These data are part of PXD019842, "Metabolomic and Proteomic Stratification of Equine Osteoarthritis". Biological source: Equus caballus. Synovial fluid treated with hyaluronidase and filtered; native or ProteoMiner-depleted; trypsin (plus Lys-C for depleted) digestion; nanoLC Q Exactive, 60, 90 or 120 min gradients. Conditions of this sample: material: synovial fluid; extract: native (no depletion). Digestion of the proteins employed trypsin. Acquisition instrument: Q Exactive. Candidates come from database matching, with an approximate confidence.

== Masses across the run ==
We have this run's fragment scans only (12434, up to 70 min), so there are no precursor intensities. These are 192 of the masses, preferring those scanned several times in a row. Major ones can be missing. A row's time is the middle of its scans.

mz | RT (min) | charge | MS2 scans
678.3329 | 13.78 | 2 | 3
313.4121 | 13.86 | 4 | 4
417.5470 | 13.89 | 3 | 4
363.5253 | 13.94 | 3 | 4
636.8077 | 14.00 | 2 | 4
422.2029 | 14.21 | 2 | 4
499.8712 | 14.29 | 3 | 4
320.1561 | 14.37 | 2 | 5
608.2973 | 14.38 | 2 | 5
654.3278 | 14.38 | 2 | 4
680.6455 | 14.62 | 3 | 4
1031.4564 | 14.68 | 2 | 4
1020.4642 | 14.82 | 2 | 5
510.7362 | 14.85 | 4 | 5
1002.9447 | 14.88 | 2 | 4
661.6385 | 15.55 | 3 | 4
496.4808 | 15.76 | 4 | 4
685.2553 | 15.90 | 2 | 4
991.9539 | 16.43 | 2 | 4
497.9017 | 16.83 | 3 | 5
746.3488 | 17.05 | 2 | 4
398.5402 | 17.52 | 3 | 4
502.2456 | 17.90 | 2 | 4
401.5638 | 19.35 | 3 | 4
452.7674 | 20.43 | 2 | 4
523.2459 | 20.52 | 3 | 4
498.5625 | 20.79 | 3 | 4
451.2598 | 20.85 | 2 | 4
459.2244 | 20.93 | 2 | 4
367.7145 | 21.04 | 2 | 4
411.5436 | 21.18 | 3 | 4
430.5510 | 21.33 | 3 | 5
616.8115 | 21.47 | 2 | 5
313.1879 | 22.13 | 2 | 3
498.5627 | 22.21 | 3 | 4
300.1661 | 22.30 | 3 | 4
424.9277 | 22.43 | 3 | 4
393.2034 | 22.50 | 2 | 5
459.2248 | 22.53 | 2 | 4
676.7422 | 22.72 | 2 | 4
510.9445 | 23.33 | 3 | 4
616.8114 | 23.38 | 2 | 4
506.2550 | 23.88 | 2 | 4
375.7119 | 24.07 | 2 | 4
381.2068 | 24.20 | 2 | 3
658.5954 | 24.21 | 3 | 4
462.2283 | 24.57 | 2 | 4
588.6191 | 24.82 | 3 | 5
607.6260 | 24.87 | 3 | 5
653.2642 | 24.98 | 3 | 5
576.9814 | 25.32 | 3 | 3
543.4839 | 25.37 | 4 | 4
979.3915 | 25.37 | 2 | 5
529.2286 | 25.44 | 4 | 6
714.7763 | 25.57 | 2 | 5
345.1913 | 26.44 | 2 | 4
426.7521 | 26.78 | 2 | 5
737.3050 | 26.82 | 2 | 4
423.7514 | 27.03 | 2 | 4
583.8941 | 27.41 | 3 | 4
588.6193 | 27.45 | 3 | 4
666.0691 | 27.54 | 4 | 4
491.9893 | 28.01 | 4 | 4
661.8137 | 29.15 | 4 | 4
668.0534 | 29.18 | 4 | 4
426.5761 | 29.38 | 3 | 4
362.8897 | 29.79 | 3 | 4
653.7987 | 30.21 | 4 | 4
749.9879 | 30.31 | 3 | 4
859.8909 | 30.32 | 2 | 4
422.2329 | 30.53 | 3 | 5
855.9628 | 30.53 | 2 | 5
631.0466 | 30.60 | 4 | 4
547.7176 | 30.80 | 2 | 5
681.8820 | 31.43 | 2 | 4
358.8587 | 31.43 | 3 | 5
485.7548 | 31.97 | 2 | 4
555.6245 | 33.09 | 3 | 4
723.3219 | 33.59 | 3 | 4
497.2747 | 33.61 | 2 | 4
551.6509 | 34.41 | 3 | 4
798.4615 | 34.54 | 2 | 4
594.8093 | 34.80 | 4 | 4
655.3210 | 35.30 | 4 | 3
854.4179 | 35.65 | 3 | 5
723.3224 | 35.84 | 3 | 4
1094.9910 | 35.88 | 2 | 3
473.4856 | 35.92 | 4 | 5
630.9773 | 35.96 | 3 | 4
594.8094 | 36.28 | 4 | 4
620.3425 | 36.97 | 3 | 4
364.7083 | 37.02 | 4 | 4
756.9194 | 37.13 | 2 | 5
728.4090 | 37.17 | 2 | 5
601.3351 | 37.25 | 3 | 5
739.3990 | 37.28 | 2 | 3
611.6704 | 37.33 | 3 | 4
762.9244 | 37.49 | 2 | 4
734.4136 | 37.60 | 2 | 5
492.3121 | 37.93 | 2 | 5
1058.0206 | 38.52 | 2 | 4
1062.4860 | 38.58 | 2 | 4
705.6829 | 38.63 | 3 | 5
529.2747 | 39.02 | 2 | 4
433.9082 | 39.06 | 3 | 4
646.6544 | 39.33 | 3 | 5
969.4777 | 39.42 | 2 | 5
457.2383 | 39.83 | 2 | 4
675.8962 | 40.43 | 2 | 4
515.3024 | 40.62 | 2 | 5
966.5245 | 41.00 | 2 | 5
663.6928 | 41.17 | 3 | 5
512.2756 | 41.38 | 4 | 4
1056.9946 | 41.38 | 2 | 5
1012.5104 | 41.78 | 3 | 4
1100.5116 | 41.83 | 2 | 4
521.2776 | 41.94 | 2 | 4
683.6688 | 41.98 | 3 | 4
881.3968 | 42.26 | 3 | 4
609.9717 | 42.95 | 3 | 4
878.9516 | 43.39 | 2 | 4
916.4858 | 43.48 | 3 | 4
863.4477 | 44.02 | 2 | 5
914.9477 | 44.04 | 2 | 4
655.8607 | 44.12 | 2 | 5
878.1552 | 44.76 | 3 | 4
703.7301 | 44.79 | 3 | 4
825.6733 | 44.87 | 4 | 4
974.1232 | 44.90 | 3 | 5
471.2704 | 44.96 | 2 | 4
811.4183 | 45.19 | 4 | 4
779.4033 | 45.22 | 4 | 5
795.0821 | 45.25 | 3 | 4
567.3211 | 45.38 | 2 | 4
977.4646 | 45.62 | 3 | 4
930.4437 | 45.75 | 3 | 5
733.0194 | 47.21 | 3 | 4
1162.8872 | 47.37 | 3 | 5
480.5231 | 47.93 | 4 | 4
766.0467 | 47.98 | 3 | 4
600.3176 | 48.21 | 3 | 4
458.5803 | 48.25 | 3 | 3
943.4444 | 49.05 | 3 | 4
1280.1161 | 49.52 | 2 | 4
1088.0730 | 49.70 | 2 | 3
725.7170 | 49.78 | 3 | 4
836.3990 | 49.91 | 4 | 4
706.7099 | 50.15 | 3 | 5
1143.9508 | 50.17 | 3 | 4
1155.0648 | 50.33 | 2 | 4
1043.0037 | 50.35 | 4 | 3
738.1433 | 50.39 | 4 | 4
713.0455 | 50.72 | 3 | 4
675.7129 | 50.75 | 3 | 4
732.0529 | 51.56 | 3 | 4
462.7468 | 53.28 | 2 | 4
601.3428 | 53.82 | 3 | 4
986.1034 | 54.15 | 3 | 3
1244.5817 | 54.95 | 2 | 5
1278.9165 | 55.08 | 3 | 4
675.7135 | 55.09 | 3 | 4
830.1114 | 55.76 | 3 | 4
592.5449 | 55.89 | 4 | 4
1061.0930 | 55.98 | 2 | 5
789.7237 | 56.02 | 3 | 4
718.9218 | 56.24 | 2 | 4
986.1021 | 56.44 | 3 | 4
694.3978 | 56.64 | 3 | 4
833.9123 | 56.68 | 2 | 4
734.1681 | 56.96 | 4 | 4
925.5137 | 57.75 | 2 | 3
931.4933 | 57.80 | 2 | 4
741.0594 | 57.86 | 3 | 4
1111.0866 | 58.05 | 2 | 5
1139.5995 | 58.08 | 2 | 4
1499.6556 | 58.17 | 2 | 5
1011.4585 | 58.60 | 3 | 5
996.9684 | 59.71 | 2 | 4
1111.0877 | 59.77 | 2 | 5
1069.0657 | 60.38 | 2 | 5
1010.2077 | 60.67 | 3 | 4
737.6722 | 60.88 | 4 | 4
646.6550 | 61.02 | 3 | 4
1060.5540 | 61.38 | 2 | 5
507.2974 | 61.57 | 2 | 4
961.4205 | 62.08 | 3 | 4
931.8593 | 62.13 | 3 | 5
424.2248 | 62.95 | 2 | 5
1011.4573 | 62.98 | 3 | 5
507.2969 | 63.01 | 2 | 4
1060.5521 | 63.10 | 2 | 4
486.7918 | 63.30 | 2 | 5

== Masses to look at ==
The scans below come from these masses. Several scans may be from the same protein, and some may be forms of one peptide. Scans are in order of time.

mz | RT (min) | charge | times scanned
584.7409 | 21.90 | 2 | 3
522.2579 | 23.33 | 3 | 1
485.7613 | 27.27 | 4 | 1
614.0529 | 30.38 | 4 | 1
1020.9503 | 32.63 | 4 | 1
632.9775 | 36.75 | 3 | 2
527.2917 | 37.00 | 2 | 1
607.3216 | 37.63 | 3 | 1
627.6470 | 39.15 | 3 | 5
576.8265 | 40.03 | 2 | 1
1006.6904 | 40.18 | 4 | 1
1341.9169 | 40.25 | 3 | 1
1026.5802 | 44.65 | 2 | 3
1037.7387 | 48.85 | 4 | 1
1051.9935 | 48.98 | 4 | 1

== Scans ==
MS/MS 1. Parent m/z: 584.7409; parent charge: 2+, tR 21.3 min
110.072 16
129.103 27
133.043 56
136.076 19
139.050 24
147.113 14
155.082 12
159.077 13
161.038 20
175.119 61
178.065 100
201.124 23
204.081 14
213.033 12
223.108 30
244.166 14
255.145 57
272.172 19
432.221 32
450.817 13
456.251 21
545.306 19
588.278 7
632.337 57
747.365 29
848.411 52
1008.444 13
Best hit: C[Carbamidomethyl]C[Carbamidomethyl]TDSLAE[Carbamidomethyl]R
Confidence: 0.75
Also possible: other, probability 0.25
Protein: Albumin (ALB, P35747), if the peptide is right
Ions assigned: {"133.043": "a1", "175.119": "y1", "201.124": "int. SL", "432.221": "y3", "545.306": "y4", "632.337": "y5", "747.365": "y6", "848.411": "y7", "1008.444": "y8"}

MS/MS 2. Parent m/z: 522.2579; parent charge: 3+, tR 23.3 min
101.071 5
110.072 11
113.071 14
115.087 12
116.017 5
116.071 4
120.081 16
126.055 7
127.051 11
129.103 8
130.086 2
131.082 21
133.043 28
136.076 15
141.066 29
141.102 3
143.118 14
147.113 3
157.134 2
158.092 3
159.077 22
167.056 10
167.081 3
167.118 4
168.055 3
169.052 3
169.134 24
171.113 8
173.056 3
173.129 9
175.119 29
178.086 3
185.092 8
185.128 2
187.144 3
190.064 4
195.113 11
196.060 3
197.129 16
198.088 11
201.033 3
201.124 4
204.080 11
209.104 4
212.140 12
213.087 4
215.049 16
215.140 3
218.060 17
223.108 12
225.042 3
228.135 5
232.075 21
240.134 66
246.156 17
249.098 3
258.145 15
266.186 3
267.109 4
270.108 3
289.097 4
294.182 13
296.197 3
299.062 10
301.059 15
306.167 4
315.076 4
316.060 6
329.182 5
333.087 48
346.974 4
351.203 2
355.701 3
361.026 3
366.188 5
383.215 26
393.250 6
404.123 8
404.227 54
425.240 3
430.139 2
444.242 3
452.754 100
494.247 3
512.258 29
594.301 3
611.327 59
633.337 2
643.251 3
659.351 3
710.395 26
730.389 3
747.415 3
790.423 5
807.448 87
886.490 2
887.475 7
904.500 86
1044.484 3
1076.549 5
Best hit: GTVAC[Carbamidomethyl]GDPPVVEHAR
Confidence: 0.99
Protein: Aggrecan core protein (ACAN, F7C3C6)
Ions assigned: {"110.072": "imm(H)", "131.082": "a2", "133.043": "imm(C(cam))", "141.066": "b2-H2O", "143.118": "int. VA-CO", "158.092": "y1-NH3", "159.077": "b2", "167.118": "int. PP-CO", "169.134": "int. PV-CO", "171.113": "int. VA", "173.056": "int. GD", "173.129": "int. TV-CO", "175.119": "y1", "185.092": "int. DP-CO", "190.064": "int. C[Carbamidomethyl]G-CO", "195.113": "int. PP", "197.129": "int. PV", "201.124": "int. TV", "204.080": "int. AC[Carbamidomethyl]-CO", "209.104": "int. HA", "213.087": "int. DP", "218.060": "int. C[Carbamidomethyl]G", "232.075": "int. AC[Carbamidomethyl]", "240.134": "b3-H2O", "246.156": "y2", "249.098": "int. EH-H2O", "258.145": "b3", "267.109": "int. EH", "270.108": "int. GDP", "289.097": "int. AC[Carbamidomethyl]G", "294.182": "int. PPV", "296.197": "int. PVV", "306.167": "y5++", "329.182": "b4", "333.087": "int. C[Carbamidomethyl]GD", "355.701": "y6++", "366.188": "y3-NH3", "383.215": "y3", "393.250": "int. PPVV", "404.123": "int. AC[Carbamidomethyl]GD", "404.227": "y7++", "425.240": "int. PVVE", "430.139": "int. C[Carbamidomethyl]GDP", "444.242": "y8-NH3++", "452.754": "y8++", "494.247": "y4-H2O", "512.258": "y4", "594.301": "y5-NH3", "611.327": "y5", "633.337": "int. PVVEHA", "643.251": "b7-H2O", "659.351": "int. PPVVEH", "710.395": "y6", "790.423": "y7-NH3", "807.448": "y7", "886.490": "y8-H2O", "887.475": "y8-NH3", "904.500": "y8", "1076.549": "y10"}

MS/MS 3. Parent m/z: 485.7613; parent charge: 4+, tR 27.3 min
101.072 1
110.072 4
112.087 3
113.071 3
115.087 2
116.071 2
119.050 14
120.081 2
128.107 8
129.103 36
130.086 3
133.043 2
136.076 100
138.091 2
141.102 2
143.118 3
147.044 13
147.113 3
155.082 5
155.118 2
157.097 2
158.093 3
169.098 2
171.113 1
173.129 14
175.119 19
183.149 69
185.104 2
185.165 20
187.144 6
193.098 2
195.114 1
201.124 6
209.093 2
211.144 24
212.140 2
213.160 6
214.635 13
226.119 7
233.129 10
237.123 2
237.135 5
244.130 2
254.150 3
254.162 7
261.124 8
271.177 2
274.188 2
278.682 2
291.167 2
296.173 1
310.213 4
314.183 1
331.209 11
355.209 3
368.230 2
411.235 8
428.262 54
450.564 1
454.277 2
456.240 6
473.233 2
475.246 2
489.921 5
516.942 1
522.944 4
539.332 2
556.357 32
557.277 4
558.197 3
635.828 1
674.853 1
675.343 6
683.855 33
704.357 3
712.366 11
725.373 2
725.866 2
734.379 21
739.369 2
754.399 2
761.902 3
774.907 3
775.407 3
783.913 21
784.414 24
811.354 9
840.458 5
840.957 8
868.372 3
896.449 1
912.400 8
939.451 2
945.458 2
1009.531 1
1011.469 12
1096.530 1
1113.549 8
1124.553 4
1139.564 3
Best hit: YPIVTPRPAC[Carbamidomethyl]GGDKPGVR
Confidence: 0.99
Protein: Aggrecan core protein (ACAN, F7C3C6)
Ions assigned: {"112.087": "imm(R-NH3)", "129.103": "int. GV-CO", "133.043": "imm(C(cam))", "136.076": "imm(Y)", "141.102": "int. PA-CO", "155.082": "int. PG", "157.097": "int. GV", "158.093": "y1-NH3", "169.098": "int. PA", "173.129": "int. VT-CO", "175.119": "y1", "183.149": "int. PI-CO", "185.165": "int. IV-CO", "201.124": "int. VT", "211.144": "int. PI", "213.160": "int. IV", "214.635": "y4++", "233.129": "a2", "244.130": "int. DK", "254.150": "int. PGV", "254.162": "int. PR", "261.124": "b2", "274.188": "y2", "278.682": "y5++", "310.213": "int. PIV", "314.183": "y3-NH3", "331.209": "y3", "355.209": "int. TPR", "411.235": "y4-NH3", "428.262": "y4", "454.277": "int. VTPR", "456.240": "y13+++", "473.233": "y9++", "489.921": "y14+++", "522.944": "y15+++", "539.332": "y5-NH3", "556.357": "y5", "557.277": "y11++", "558.197": "int. PAC[Carbamidomethyl]GGD", "674.853": "y13-H2O++", "675.343": "y13-NH3++", "683.855": "y13++", "725.373": "y14-H2O++", "725.866": "y14-NH3++", "734.379": "y14++", "774.907": "y15-H2O++", "775.407": "y15-NH3++", "783.913": "y15++", "784.414": "y15++ 13C", "840.458": "y16++", "840.957": "y16++ 13C", "945.458": "y9", "1096.530": "y11-NH3", "1113.549": "y11"}

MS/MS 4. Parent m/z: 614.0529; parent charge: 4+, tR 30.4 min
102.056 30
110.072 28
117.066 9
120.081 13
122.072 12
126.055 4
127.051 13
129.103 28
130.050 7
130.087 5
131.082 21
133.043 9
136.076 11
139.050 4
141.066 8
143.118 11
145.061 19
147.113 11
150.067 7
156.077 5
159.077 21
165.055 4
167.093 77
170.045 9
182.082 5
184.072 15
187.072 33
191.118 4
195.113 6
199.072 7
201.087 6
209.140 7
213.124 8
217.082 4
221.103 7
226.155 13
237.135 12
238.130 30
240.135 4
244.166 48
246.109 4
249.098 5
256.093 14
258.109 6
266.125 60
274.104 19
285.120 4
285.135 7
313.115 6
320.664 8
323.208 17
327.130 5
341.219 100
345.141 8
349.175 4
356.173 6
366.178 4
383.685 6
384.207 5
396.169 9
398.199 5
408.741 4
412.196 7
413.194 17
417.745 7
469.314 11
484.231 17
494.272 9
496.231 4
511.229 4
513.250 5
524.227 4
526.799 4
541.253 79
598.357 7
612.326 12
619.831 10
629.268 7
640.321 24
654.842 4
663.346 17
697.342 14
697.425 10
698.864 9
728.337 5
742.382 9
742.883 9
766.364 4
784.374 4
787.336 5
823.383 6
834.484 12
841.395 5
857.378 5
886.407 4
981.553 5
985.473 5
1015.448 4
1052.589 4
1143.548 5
Best hit: [Carbamidomethyl]-HAFAGVGSGESASGEAFHVEKPPK
Confidence: 0.50
Also possible: H[Carbamidomethyl]AFAGVGSGESASGEAFHVEKPPK, probability 0.25; other, probability 0.25
Localization is not certain.
Protein: Alpha-2-HS-glycoprotein (AHSG, A0A5F5Q0V8), if the peptide is right
Ions assigned for the first candidate: {"102.056": "imm(E)", "110.072": "imm(H)", "117.066": "int. GS-CO", "120.081": "imm(F)", "127.051": "int. GS-H2O", "129.103": "y1-H2O", "130.087": "y1-NH3", "131.082": "int. SA-CO", "141.066": "int. SA-H2O", "145.061": "int. GS", "147.113": "y1", "159.077": "int. SA", "167.093": "a1", "187.072": "int. GE", "195.113": "int. PP", "199.072": "int. ES-H2O", "201.087": "int. EA", "209.140": "int. HV-CO", "217.082": "int. ES", "226.155": "y2-H2O", "237.135": "int. HV", "238.130": "a2", "244.166": "y2", "246.109": "int. SAS", "256.093": "int. SGE-H2O", "258.109": "int. GEA", "266.125": "b2", "274.104": "int. SGE", "285.135": "int. FH", "320.664": "b6++", "323.208": "y3-H2O", "341.219": "y3", "345.141": "int. GESA", "349.175": "b7++", "356.173": "int. AFH", "366.178": "int. HVE", "383.685": "b8-H2O++", "408.741": "y7-H2O++", "412.196": "b9-H2O++", "413.194": "b3", "417.745": "y7++", "469.314": "y4", "484.231": "b4", "494.272": "int. HVEK", "513.250": "int. FHVE", "526.799": "y9++", "541.253": "b5", "598.357": "y5", "612.326": "a6", "619.831": "y11++", "640.321": "b6", "663.346": "y12++", "697.342": "b7", "697.425": "y6", "698.864": "y13++", "742.382": "y14++", "742.883": "y14++ 13C", "766.364": "b8-H2O", "784.374": "b8", "823.383": "b9-H2O", "834.484": "y7", "841.395": "b9", "981.553": "y8", "1052.589": "y9"}

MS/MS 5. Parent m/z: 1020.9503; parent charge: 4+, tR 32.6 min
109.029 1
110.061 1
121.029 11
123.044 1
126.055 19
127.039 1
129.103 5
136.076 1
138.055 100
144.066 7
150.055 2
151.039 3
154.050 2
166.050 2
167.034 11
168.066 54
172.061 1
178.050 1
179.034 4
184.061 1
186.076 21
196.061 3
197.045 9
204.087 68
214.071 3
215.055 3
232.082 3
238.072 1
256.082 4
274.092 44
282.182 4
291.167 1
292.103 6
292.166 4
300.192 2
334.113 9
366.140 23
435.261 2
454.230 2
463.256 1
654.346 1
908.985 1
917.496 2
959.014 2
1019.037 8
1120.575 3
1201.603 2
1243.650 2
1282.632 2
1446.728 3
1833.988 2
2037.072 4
Best hit: LSVYKPLAGN[Glycan:HexNAc5Hex4NeuAc2]HSLYGSK isolated at M+1
Confidence: 0.90
Protein: Beta-2-glycoprotein 1 (APOH, F6Z041)
Ions assigned: {"129.103": "y1-H2O", "136.076": "imm(Y)", "138.055": "HexNAc fragment", "144.066": "HexNAc fragment", "168.066": "HexNAc-2H2O", "186.076": "HexNAc-H2O", "204.087": "HexNAc", "274.092": "NeuAc-H2O", "282.182": "b3-H2O", "291.167": "y3", "292.103": "NeuAc", "292.166": "int. YK", "300.192": "b3", "366.140": "HexHexNAc", "435.261": "a4", "454.230": "y4", "463.256": "b4", "654.346": "y6", "917.496": "Y0++", "1019.037": "Y1++", "1120.575": "Y2++", "1201.603": "Y3++", "1243.650": "y12", "1282.632": "Y4++", "1833.988": "Y0", "2037.072": "Y1"}

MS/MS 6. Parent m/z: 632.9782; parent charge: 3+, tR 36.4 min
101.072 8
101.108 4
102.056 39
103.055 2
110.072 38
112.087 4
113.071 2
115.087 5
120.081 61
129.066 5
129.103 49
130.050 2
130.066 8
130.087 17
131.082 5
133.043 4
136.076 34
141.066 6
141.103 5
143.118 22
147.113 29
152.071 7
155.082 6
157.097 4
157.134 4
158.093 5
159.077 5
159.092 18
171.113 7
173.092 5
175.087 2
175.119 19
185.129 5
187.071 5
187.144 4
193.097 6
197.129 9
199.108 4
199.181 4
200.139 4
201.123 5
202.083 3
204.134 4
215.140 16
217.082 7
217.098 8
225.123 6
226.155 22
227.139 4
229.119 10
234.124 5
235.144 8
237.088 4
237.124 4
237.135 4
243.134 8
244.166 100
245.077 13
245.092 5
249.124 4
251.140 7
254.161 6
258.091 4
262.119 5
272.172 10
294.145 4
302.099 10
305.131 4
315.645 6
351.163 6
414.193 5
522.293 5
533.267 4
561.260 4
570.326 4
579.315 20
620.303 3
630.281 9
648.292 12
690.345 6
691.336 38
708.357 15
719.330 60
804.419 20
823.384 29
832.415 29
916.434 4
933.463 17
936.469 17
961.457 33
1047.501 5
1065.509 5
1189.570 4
Best hit: unassigned

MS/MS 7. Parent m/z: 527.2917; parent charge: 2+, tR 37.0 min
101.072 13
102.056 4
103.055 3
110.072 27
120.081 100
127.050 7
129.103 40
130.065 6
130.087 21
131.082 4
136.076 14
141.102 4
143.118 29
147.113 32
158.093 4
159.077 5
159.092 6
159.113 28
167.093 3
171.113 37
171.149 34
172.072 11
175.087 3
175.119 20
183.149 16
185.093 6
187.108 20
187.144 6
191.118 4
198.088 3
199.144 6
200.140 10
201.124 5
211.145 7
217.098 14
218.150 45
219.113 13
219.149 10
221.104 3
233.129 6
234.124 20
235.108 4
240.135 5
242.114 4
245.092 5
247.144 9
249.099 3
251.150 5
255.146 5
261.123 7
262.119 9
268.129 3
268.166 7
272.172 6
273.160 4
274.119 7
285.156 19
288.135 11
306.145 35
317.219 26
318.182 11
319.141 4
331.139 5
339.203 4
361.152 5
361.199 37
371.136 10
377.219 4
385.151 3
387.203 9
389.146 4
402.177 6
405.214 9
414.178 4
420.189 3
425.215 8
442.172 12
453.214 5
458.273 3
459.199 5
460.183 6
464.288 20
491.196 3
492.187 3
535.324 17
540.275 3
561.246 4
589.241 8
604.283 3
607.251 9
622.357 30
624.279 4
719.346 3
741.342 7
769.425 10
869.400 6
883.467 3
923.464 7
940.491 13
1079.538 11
Best hit: LGNFSAFVAK
Confidence: 0.99
Protein: Albumin (ALB, P35747)
Ions assigned: {"120.081": "imm(F)", "129.103": "y1-H2O", "130.087": "y1-NH3", "143.118": "a2", "147.113": "y1", "171.113": "b2", "200.140": "y2-H2O", "201.124": "y2-NH3", "218.150": "y2", "268.129": "b3-NH3", "268.166": "y5++", "285.156": "b3", "288.135": "int. FSA-H2O", "306.145": "int. FSA", "317.219": "y3", "318.182": "int. AFV", "319.141": "int. GNF", "405.214": "int. SAFV", "420.189": "int. NFSA", "453.214": "int. FSAF", "464.288": "y4", "535.324": "y5", "622.357": "y6", "719.346": "b7-H2O", "769.425": "y7", "883.467": "y8", "923.464": "y9-NH3", "940.491": "y9"}

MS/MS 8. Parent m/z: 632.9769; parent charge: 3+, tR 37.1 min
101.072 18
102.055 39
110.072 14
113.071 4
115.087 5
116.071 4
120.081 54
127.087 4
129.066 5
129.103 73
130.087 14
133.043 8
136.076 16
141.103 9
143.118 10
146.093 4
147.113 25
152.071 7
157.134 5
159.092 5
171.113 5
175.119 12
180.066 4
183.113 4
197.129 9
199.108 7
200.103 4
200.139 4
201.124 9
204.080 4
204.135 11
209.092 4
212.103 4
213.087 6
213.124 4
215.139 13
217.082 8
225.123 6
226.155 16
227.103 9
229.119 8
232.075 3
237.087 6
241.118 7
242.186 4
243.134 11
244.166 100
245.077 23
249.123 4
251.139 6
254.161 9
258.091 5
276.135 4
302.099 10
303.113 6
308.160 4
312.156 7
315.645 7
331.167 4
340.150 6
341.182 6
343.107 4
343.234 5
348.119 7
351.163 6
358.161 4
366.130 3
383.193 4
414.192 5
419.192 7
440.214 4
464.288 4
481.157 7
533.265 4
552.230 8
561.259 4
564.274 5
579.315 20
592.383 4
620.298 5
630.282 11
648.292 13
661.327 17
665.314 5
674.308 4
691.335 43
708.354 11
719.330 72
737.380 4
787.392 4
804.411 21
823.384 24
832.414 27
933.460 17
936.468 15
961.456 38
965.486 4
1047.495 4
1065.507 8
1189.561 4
Best hit: unidentified

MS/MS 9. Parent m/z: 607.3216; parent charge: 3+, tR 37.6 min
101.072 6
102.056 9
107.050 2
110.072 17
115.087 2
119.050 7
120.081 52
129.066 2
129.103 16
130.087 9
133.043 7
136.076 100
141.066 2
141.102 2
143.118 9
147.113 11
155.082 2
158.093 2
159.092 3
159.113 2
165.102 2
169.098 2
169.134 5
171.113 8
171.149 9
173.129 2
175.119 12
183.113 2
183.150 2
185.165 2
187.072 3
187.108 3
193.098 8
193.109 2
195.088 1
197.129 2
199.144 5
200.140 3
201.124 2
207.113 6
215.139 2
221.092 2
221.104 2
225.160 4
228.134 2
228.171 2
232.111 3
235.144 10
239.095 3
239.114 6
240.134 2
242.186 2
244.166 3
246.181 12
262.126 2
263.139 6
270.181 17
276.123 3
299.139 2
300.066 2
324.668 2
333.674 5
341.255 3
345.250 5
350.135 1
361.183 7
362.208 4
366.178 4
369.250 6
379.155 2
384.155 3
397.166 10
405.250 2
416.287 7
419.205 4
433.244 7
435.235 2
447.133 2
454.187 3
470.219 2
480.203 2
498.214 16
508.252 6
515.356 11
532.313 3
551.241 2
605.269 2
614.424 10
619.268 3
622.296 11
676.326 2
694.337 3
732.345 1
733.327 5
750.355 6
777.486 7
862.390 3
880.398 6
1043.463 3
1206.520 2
Best hit: C[Carbamidomethyl]VHTPVEGYYVVAVVK
Confidence: 0.99
Protein: Transferrin (TF, F6PKE1)
Ions assigned: {"102.056": "imm(E)", "110.072": "imm(H)", "129.103": "y1-H2O", "130.087": "y1-NH3", "133.043": "a1", "136.076": "imm(Y)", "143.118": "int. VA-CO", "147.113": "y1", "169.134": "int. PV-CO", "171.113": "int. VA", "171.149": "int. VV-CO", "173.129": "y3++", "187.072": "int. EG", "193.098": "int. GY-CO", "197.129": "int. PV", "199.144": "int. VV", "221.092": "int. GY", "221.104": "int. HT-H2O", "228.171": "y2-H2O", "232.111": "a2", "235.144": "int. YV-CO", "239.114": "int. HT", "246.181": "y2", "263.139": "int. YV", "270.181": "int. VVA", "345.250": "y3", "350.135": "int. EGY", "362.208": "int. YVV", "369.250": "int. VVAV", "379.155": "b3-H2O", "384.155": "int. GYY", "397.166": "b3", "416.287": "y4", "433.244": "int. YVVA", "435.235": "int. VHTP", "470.219": "a4", "480.203": "b4-H2O", "498.214": "b4", "515.356": "y5", "614.424": "y6", "676.326": "b6-H2O", "694.337": "b6", "777.486": "y7", "862.390": "b8-H2O", "880.398": "b8", "1043.463": "b9", "1206.520": "b10"}

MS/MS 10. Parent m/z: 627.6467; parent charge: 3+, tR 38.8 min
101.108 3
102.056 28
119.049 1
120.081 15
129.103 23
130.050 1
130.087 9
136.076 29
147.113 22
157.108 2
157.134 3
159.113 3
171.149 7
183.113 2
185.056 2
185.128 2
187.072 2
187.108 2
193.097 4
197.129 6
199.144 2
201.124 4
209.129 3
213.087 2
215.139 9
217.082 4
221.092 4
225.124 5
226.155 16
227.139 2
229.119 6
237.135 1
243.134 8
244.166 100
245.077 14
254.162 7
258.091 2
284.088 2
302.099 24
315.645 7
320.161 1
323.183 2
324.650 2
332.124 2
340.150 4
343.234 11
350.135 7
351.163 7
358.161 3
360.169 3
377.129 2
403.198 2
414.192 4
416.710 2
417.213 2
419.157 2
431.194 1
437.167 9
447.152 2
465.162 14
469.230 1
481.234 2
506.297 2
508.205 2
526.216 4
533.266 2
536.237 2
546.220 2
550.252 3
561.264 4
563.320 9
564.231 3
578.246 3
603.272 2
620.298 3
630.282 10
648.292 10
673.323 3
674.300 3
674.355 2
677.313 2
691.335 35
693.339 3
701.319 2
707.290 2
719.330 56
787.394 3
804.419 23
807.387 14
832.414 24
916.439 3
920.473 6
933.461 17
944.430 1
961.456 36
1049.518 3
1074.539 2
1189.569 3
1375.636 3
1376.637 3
Best hit: RPC[Carbamidomethyl]FSALELDEGYVPK
Confidence: 0.99
Protein: Albumin (ALB, P35747)
Ions assigned: {"101.108": "imm(K)", "102.056": "imm(E)", "120.081": "imm(F)", "129.103": "y1-H2O", "130.087": "y1-NH3", "136.076": "imm(Y)", "147.113": "y1", "157.134": "int. AL-CO", "185.128": "int. AL", "187.072": "int. EG", "193.097": "int. GY-CO", "197.129": "int. VP", "201.124": "int. LD-CO", "215.139": "int. LE-CO", "217.082": "int. DE-CO", "221.092": "int. GY", "225.124": "int. LE-H2O", "226.155": "y2-H2O", "227.139": "y2-NH3", "229.119": "int. LD", "237.135": "b2-NH3", "243.134": "int. LE", "244.166": "y2", "245.077": "int. DE", "254.162": "b2", "258.091": "int. PC[Carbamidomethyl]", "284.088": "int. DEG-H2O", "302.099": "int. DEG", "315.645": "b5-H2O++", "320.161": "int. GYV", "324.650": "b5++", "332.124": "int. EGY-H2O", "340.150": "int. ELD-H2O", "343.234": "y3", "350.135": "int. EGY", "351.163": "b6-H2O++", "358.161": "int. ELD", "360.169": "b6++", "414.192": "b3", "416.710": "b7++", "417.213": "int. GYVP", "465.162": "int. DEGY", "481.234": "b8++", "506.297": "y4", "533.266": "a4", "561.264": "b4", "563.320": "y5", "620.298": "a5", "630.282": "b5-H2O", "648.292": "b5", "674.355": "y6-H2O", "691.335": "a6", "701.319": "b6-H2O", "719.330": "b6", "804.419": "a7", "807.387": "y7", "832.414": "b7", "920.473": "y8", "933.461": "a8", "944.430": "b8-NH3", "961.456": "b8", "1049.518": "y9", "1074.539": "b9", "1189.569": "b10", "1375.636": "b12", "1376.637": "b12 13C"}

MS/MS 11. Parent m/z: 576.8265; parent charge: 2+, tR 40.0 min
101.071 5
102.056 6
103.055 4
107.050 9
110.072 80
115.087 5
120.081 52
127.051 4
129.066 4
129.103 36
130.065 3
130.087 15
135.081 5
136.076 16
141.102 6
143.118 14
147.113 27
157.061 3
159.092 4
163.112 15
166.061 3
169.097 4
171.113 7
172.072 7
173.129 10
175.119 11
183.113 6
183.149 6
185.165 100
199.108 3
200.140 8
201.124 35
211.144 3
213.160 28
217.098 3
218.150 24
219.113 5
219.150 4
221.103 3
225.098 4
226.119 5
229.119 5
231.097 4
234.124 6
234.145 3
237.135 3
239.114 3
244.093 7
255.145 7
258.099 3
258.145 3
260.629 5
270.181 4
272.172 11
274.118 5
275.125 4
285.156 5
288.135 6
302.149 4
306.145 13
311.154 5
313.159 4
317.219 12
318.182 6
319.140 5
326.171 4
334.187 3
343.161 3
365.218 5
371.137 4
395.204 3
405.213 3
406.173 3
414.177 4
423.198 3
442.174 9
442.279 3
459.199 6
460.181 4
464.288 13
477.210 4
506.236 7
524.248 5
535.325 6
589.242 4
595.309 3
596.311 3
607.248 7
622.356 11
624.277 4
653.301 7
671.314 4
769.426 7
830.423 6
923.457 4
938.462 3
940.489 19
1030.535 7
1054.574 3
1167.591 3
Compared with scan 7, this peptide measures about 99.07 Da heavier. Recurring here: that scan's y1, y2, y3, y4, y5, y6, y7 and y9. Shifted by that mass: scan 7's b2 to 270.181 (b3 here).
Best hit: VLGNFSAFVAK
Confidence: 0.99
Protein: Albumin (ALB, P35747)
Ions assigned: {"120.081": "imm(F)", "129.103": "y1-H2O", "130.087": "y1-NH3", "147.113": "y1", "185.165": "a2", "200.140": "y2-H2O", "201.124": "y2-NH3", "213.160": "b2", "218.150": "y2", "270.181": "b3", "285.156": "int. LGN", "288.135": "int. FSA-H2O", "306.145": "int. FSA", "317.219": "y3", "318.182": "int. AFV", "319.140": "int. GNF", "405.213": "int. SAFV", "406.173": "int. GNFS", "464.288": "y4", "535.325": "y5", "622.356": "y6", "769.426": "y7", "923.457": "y9-NH3", "940.489": "y9"}

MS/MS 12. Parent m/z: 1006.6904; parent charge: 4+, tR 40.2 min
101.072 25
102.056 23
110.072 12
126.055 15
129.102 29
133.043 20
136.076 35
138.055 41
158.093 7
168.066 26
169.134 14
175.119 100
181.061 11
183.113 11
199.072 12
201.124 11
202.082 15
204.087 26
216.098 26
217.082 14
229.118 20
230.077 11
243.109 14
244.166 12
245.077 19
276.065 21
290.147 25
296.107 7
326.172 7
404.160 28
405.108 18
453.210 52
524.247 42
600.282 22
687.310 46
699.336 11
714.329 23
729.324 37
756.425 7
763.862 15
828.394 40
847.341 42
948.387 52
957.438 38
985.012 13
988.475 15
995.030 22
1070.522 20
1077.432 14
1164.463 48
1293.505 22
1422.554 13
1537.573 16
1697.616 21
Best hit: KC[Carbamidomethyl]DPVEVELDNQVVTASQSNIC[Carbamidomethyl]DEESETC[Carbamidomethyl]YAYDR
Confidence: 0.99
Protein: Joining chain of multimeric IgA and IgM (A0A9L0RV55)
Ions assigned: {"101.072": "imm(Q)", "102.056": "imm(E)", "133.043": "imm(C(cam))", "136.076": "imm(Y)", "158.093": "y1-NH3", "175.119": "y1", "183.113": "int. VT-H2O", "199.072": "int. ES-H2O", "201.124": "int. VT", "202.082": "int. SN", "216.098": "int. SQ", "217.082": "int. ES", "229.118": "int. VE", "230.077": "int. DN", "243.109": "int. NQ", "245.077": "int. DE", "276.065": "int. C[Carbamidomethyl]D", "290.147": "y2", "326.172": "int. PVE", "404.160": "b3", "405.108": "int. C[Carbamidomethyl]DE", "453.210": "y3", "524.247": "y4", "600.282": "b5", "687.310": "y5", "714.329": "b12++", "729.324": "b6", "763.862": "b13++", "828.394": "b7", "847.341": "y6", "948.387": "y7", "957.438": "b8", "1070.522": "b9", "1077.432": "y8", "1164.463": "y9", "1293.505": "y10", "1422.554": "y11", "1537.573": "y12", "1697.616": "y13"}

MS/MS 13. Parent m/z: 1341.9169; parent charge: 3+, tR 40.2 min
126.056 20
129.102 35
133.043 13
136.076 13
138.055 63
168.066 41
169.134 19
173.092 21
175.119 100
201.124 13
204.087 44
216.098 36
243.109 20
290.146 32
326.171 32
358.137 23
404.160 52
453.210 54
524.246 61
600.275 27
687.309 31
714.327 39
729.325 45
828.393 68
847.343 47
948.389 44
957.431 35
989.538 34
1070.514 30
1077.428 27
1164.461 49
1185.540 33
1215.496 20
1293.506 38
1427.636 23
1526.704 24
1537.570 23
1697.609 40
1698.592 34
Same neutral mass as scan 12, at another charge and at about the same time. Recurring here: that scan's y5, y6, y7, y8, y9, y10, y12 and y13.
Best hit: KC[Carbamidomethyl]DPVEVELDNQVVTASQSNIC[Carbamidomethyl]DEESETC[Carbamidomethyl]YAYDR
Confidence: 0.99
Protein: Joining chain of multimeric IgA and IgM (A0A9L0RV55)
Ions assigned: {"133.043": "imm(C(cam))", "136.076": "imm(Y)", "173.092": "int. TA", "175.119": "y1", "201.124": "int. VT", "216.098": "int. SQ", "243.109": "int. NQ", "290.146": "y2", "326.171": "int. PVE", "358.137": "int. DNQ", "404.160": "b3", "453.210": "y3", "524.246": "y4", "600.275": "b5", "687.309": "y5", "714.327": "b12++", "729.325": "b6", "828.393": "b7", "847.343": "y6", "948.389": "y7", "957.431": "b8", "1070.514": "b9", "1077.428": "y8", "1164.461": "y9", "1185.540": "b10", "1293.506": "y10", "1427.636": "b12", "1526.704": "b13", "1537.570": "y12", "1697.609": "y13"}

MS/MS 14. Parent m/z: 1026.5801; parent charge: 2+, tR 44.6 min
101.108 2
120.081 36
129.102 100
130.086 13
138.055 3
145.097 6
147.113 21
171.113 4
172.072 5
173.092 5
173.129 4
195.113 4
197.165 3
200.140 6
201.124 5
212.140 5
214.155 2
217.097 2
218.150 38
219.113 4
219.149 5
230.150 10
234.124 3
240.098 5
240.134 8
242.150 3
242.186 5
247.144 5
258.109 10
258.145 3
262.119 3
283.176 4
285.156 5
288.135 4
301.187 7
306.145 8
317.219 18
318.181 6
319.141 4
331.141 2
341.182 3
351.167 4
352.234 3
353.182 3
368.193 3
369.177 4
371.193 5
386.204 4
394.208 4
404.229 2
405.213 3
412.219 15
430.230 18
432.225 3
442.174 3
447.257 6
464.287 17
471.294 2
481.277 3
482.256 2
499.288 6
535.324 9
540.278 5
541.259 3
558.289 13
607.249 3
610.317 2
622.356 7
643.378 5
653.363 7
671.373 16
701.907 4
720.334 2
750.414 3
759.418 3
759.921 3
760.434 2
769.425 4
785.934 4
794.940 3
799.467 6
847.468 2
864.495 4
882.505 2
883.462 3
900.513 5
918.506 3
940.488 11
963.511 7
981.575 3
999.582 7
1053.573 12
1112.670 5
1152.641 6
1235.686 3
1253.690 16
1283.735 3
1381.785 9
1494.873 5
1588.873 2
Compared with scan 11, the neutral mass is about 899.51 Da heavier. Shared peaks include scan 11's y1, y2, y3, y4, y5, y6, y7 and y9. Moved by the same mass: that scan's b2 to 1112.670 (b10 here).
Best hit: ATKEQLKTVLGNFSAFVAK
Confidence: 0.99
Protein: Albumin (ALB, P35747)
Ions assigned: {"101.108": "imm(K)", "120.081": "imm(F)", "129.102": "y1-H2O", "130.086": "y1-NH3", "145.097": "a2", "147.113": "y1", "171.113": "int. LG", "172.072": "int. GN", "173.092": "b2", "200.140": "y2-H2O", "201.124": "y2-NH3", "212.140": "int. TK-H2O", "214.155": "int. QL-CO", "218.150": "y2", "219.113": "int. AF", "219.149": "int. FV-CO", "230.150": "int. TK", "234.124": "int. NF-CO", "240.098": "int. EQ-H2O", "240.134": "int. KE-H2O", "242.150": "int. QL", "242.186": "int. LK", "247.144": "int. FV", "258.109": "int. EQ", "258.145": "int. KE", "262.119": "int. NF", "283.176": "b3-H2O", "285.156": "int. LGN", "288.135": "int. FSA-H2O", "301.187": "b3", "306.145": "int. FSA", "317.219": "y3", "318.181": "int. AFV", "319.141": "int. GNF", "353.182": "int. EQL-H2O", "368.193": "int. KEQ-H2O", "371.193": "int. EQL", "386.204": "int. KEQ", "405.213": "int. SAFV", "412.219": "b4-H2O", "430.230": "b4", "432.225": "int. LGNF", "447.257": "y4-NH3", "464.287": "y4", "471.294": "int. QLKT", "499.288": "int. KEQL", "535.324": "y5", "540.278": "b5-H2O", "541.259": "b5-NH3", "558.289": "b5", "622.356": "y6", "643.378": "a6", "653.363": "b6-H2O", "671.373": "b6", "750.414": "b14-H2O++", "759.418": "b14++", "759.921": "b14++ 13C", "769.425": "y7", "785.934": "b15-H2O++", "794.940": "b15++", "799.467": "b7", "882.505": "b8-H2O", "883.462": "y8", "900.513": "b8", "940.488": "y9", "981.575": "b9-H2O", "999.582": "b9", "1053.573": "y10", "1112.670": "b10", "1152.641": "y11", "1235.686": "y12-H2O", "1253.690": "y12", "1283.735": "b12", "1381.785": "y13", "1494.873": "y14", "1588.873": "b15"}

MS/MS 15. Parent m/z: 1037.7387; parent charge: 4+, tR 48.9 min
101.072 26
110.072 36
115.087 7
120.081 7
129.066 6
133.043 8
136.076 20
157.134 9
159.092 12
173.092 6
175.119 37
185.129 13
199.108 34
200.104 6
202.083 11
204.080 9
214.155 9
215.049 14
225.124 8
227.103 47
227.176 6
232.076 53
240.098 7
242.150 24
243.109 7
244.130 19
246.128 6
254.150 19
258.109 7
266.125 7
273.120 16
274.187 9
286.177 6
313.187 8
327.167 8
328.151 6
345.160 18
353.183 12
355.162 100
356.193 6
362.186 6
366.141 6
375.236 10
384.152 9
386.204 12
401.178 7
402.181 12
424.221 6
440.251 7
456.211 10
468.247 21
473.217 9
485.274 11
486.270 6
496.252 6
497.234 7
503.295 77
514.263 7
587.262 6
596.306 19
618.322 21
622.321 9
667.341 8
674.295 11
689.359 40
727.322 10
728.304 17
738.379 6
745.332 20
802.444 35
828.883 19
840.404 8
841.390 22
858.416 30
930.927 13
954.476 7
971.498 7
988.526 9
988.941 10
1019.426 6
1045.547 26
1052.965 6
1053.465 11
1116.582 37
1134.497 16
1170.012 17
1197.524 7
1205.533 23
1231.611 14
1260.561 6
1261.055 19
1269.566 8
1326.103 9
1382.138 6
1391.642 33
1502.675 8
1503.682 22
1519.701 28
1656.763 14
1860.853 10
Best hit: AC[Carbamidomethyl]LQNSAIIATPEQLQAAYEDGFHQC[Carbamidomethyl]DAGWLADQTVR
Confidence: 0.99
Protein: Aggrecan core protein (ACAN, F7C3C6)
Ions assigned: {"101.072": "imm(Q)", "110.072": "imm(H)", "120.081": "imm(F)", "129.066": "int. AG", "133.043": "imm(C(cam))", "136.076": "imm(Y)", "157.134": "int. AI-CO", "159.092": "imm(W)", "173.092": "int. AT", "175.119": "y1", "185.129": "int. AI", "199.108": "int. TP", "200.104": "int. QA", "202.083": "int. NS", "204.080": "a2", "214.155": "int. LQ-CO", "227.103": "int. PE", "227.176": "int. II", "232.076": "b2", "240.098": "int. EQ-H2O", "242.150": "int. LQ", "243.109": "int. QN", "258.109": "int. EQ", "266.125": "int. HQ", "273.120": "int. NSA", "274.187": "y2", "286.177": "int. IAT", "313.187": "int. LQA", "328.151": "int. TPE", "345.160": "b3", "355.162": "int. PEQ", "356.193": "int. LQN", "375.236": "y3", "386.204": "int. NSAI", "401.178": "int. QNSA", "402.181": "int. C[Carbamidomethyl]LQ", "456.211": "int. TPEQ", "468.247": "int. PEQL", "473.217": "b4", "486.270": "y4-NH3", "503.295": "y4", "587.262": "b5", "596.306": "int. PEQLQ", "618.322": "y5", "667.341": "int. PEQLQA", "674.295": "b6", "689.359": "y6", "727.322": "b7-H2O", "728.304": "b7-NH3", "745.332": "b7", "802.444": "y7", "828.883": "y14++", "840.404": "b8-H2O", "841.390": "b8-NH3", "858.416": "b8", "930.927": "y16++", "954.476": "b9-NH3", "971.498": "b9", "988.526": "y8", "1045.547": "y9", "1052.965": "y18++", "1053.465": "y18++ 13C", "1116.582": "y10", "1134.497": "y19++", "1170.012": "y20++", "1205.533": "y21++", "1231.611": "y11", "1260.561": "y22-H2O++", "1261.055": "y22-NH3++", "1269.566": "y22++", "1326.103": "y23++", "1391.642": "y12", "1502.675": "y13-NH3", "1519.701": "y13", "1656.763": "y14", "1860.853": "y16"}

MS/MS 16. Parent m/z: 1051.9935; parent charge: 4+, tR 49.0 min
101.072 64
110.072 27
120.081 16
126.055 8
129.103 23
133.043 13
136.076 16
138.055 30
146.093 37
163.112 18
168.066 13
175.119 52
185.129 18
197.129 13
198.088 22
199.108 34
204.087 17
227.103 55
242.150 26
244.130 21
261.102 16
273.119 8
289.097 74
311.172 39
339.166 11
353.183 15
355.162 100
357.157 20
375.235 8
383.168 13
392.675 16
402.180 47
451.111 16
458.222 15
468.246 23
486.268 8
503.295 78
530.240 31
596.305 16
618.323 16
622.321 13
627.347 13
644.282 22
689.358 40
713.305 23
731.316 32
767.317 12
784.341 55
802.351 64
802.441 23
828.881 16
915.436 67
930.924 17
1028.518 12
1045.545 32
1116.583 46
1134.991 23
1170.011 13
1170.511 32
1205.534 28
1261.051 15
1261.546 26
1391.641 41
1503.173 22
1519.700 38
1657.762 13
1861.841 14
Relative to scan 15, the neutral mass is about 57.02 Da heavier. Recurring here: scan 15's y9, y10, y12, y13, y14++, y16++, y20++ and y21++. Moved by the same mass: scan 15's b2 to 289.097, b3 to 402.180, b4 to 530.240, b5 to 644.282, b6 to 731.316.
Best hit: [Carbamidomethyl]-AC[Carbamidomethyl]LQNSAIIATPEQLQAAYEDGFHQC[Carbamidomethyl]DAGWLADQTVR
Confidence: 0.90
Protein: Aggrecan core protein (ACAN, F7C3C6)
Ions assigned: {"101.072": "a1", "110.072": "imm(H)", "120.081": "imm(F)", "133.043": "imm(C(cam))", "136.076": "imm(Y)", "175.119": "y1", "185.129": "int. AI", "199.108": "int. TP", "227.103": "int. PE", "242.150": "int. LQ", "261.102": "a2", "273.119": "int. NSA", "289.097": "b2", "355.162": "int. PEQ", "375.235": "y3", "402.180": "b3", "468.246": "int. PEQL", "486.268": "y4-NH3", "503.295": "y4", "530.240": "b4", "596.305": "int. PEQLQ", "618.323": "y5", "644.282": "b5", "689.358": "y6", "713.305": "b6-H2O", "731.316": "b6", "784.341": "b7-H2O", "802.351": "b7", "802.441": "y7", "828.881": "y14++", "915.436": "b8", "930.924": "y16++", "1028.518": "b9", "1045.545": "y9", "1116.583": "y10", "1170.011": "y20++", "1170.511": "y20++ 13C", "1205.534": "y21++", "1261.051": "y22-NH3++", "1261.546": "y22-NH3++ 13C", "1391.641": "y12", "1503.173": "y26++", "1519.700": "y13"}

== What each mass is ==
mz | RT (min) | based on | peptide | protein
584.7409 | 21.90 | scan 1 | C[Carbamidomethyl]C[Carbamidomethyl]TDSLAE[Carbamidomethyl]R (uncertain) | ALB, if the peptide is right
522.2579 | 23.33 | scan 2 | GTVAC[Carbamidomethyl]GDPPVVEHAR | ACAN
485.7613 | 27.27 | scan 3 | YPIVTPRPAC[Carbamidomethyl]GGDKPGVR | ACAN
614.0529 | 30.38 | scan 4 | [Carbamidomethyl]-HAFAGVGSGESASGEAFHVEKPPK (uncertain) | AHSG, if the peptide is right
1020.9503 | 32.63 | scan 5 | LSVYKPLAGN[Glycan:HexNAc5Hex4NeuAc2]HSLYGSK isolated at M+1 | APOH
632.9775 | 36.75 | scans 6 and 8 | unknown | -
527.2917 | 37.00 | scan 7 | LGNFSAFVAK | ALB
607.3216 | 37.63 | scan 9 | C[Carbamidomethyl]VHTPVEGYYVVAVVK | Transferrin (F6PKE1)
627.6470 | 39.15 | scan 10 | RPC[Carbamidomethyl]FSALELDEGYVPK | ALB
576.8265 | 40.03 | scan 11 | VLGNFSAFVAK | ALB
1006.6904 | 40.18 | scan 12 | KC[Carbamidomethyl]DPVEVELDNQVVTASQSNIC[Carbamidomethyl]DEESETC[Carbamidomethyl]YAYDR | Joining chain of multimeric IgA and IgM (A0A9L0RV55)
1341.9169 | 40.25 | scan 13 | KC[Carbamidomethyl]DPVEVELDNQVVTASQSNIC[Carbamidomethyl]DEESETC[Carbamidomethyl]YAYDR | Joining chain of multimeric IgA and IgM (A0A9L0RV55)
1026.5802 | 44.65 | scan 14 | ATKEQLKTVLGNFSAFVAK | ALB
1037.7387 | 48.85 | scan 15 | AC[Carbamidomethyl]LQNSAIIATPEQLQAAYEDGFHQC[Carbamidomethyl]DAGWLADQTVR | ACAN
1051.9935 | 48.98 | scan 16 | [Carbamidomethyl]-AC[Carbamidomethyl]LQNSAIIATPEQLQAAYEDGFHQC[Carbamidomethyl]DAGWLADQTVR | ACAN

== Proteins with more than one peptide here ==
- Scans 2, 3, 15 and 16: 3 peptides of Aggrecan core protein (ACAN, F7C3C6). These scans cover residues 174-210, 640-657 and 2578-2592 of its 2665 residues.
- Scans 7, 10, 11 and 14: 4 peptides of Albumin (ALB, P35747). These scans cover residues 508-523 and 562-580 of its 607 residues. Scan 1 may belong here too.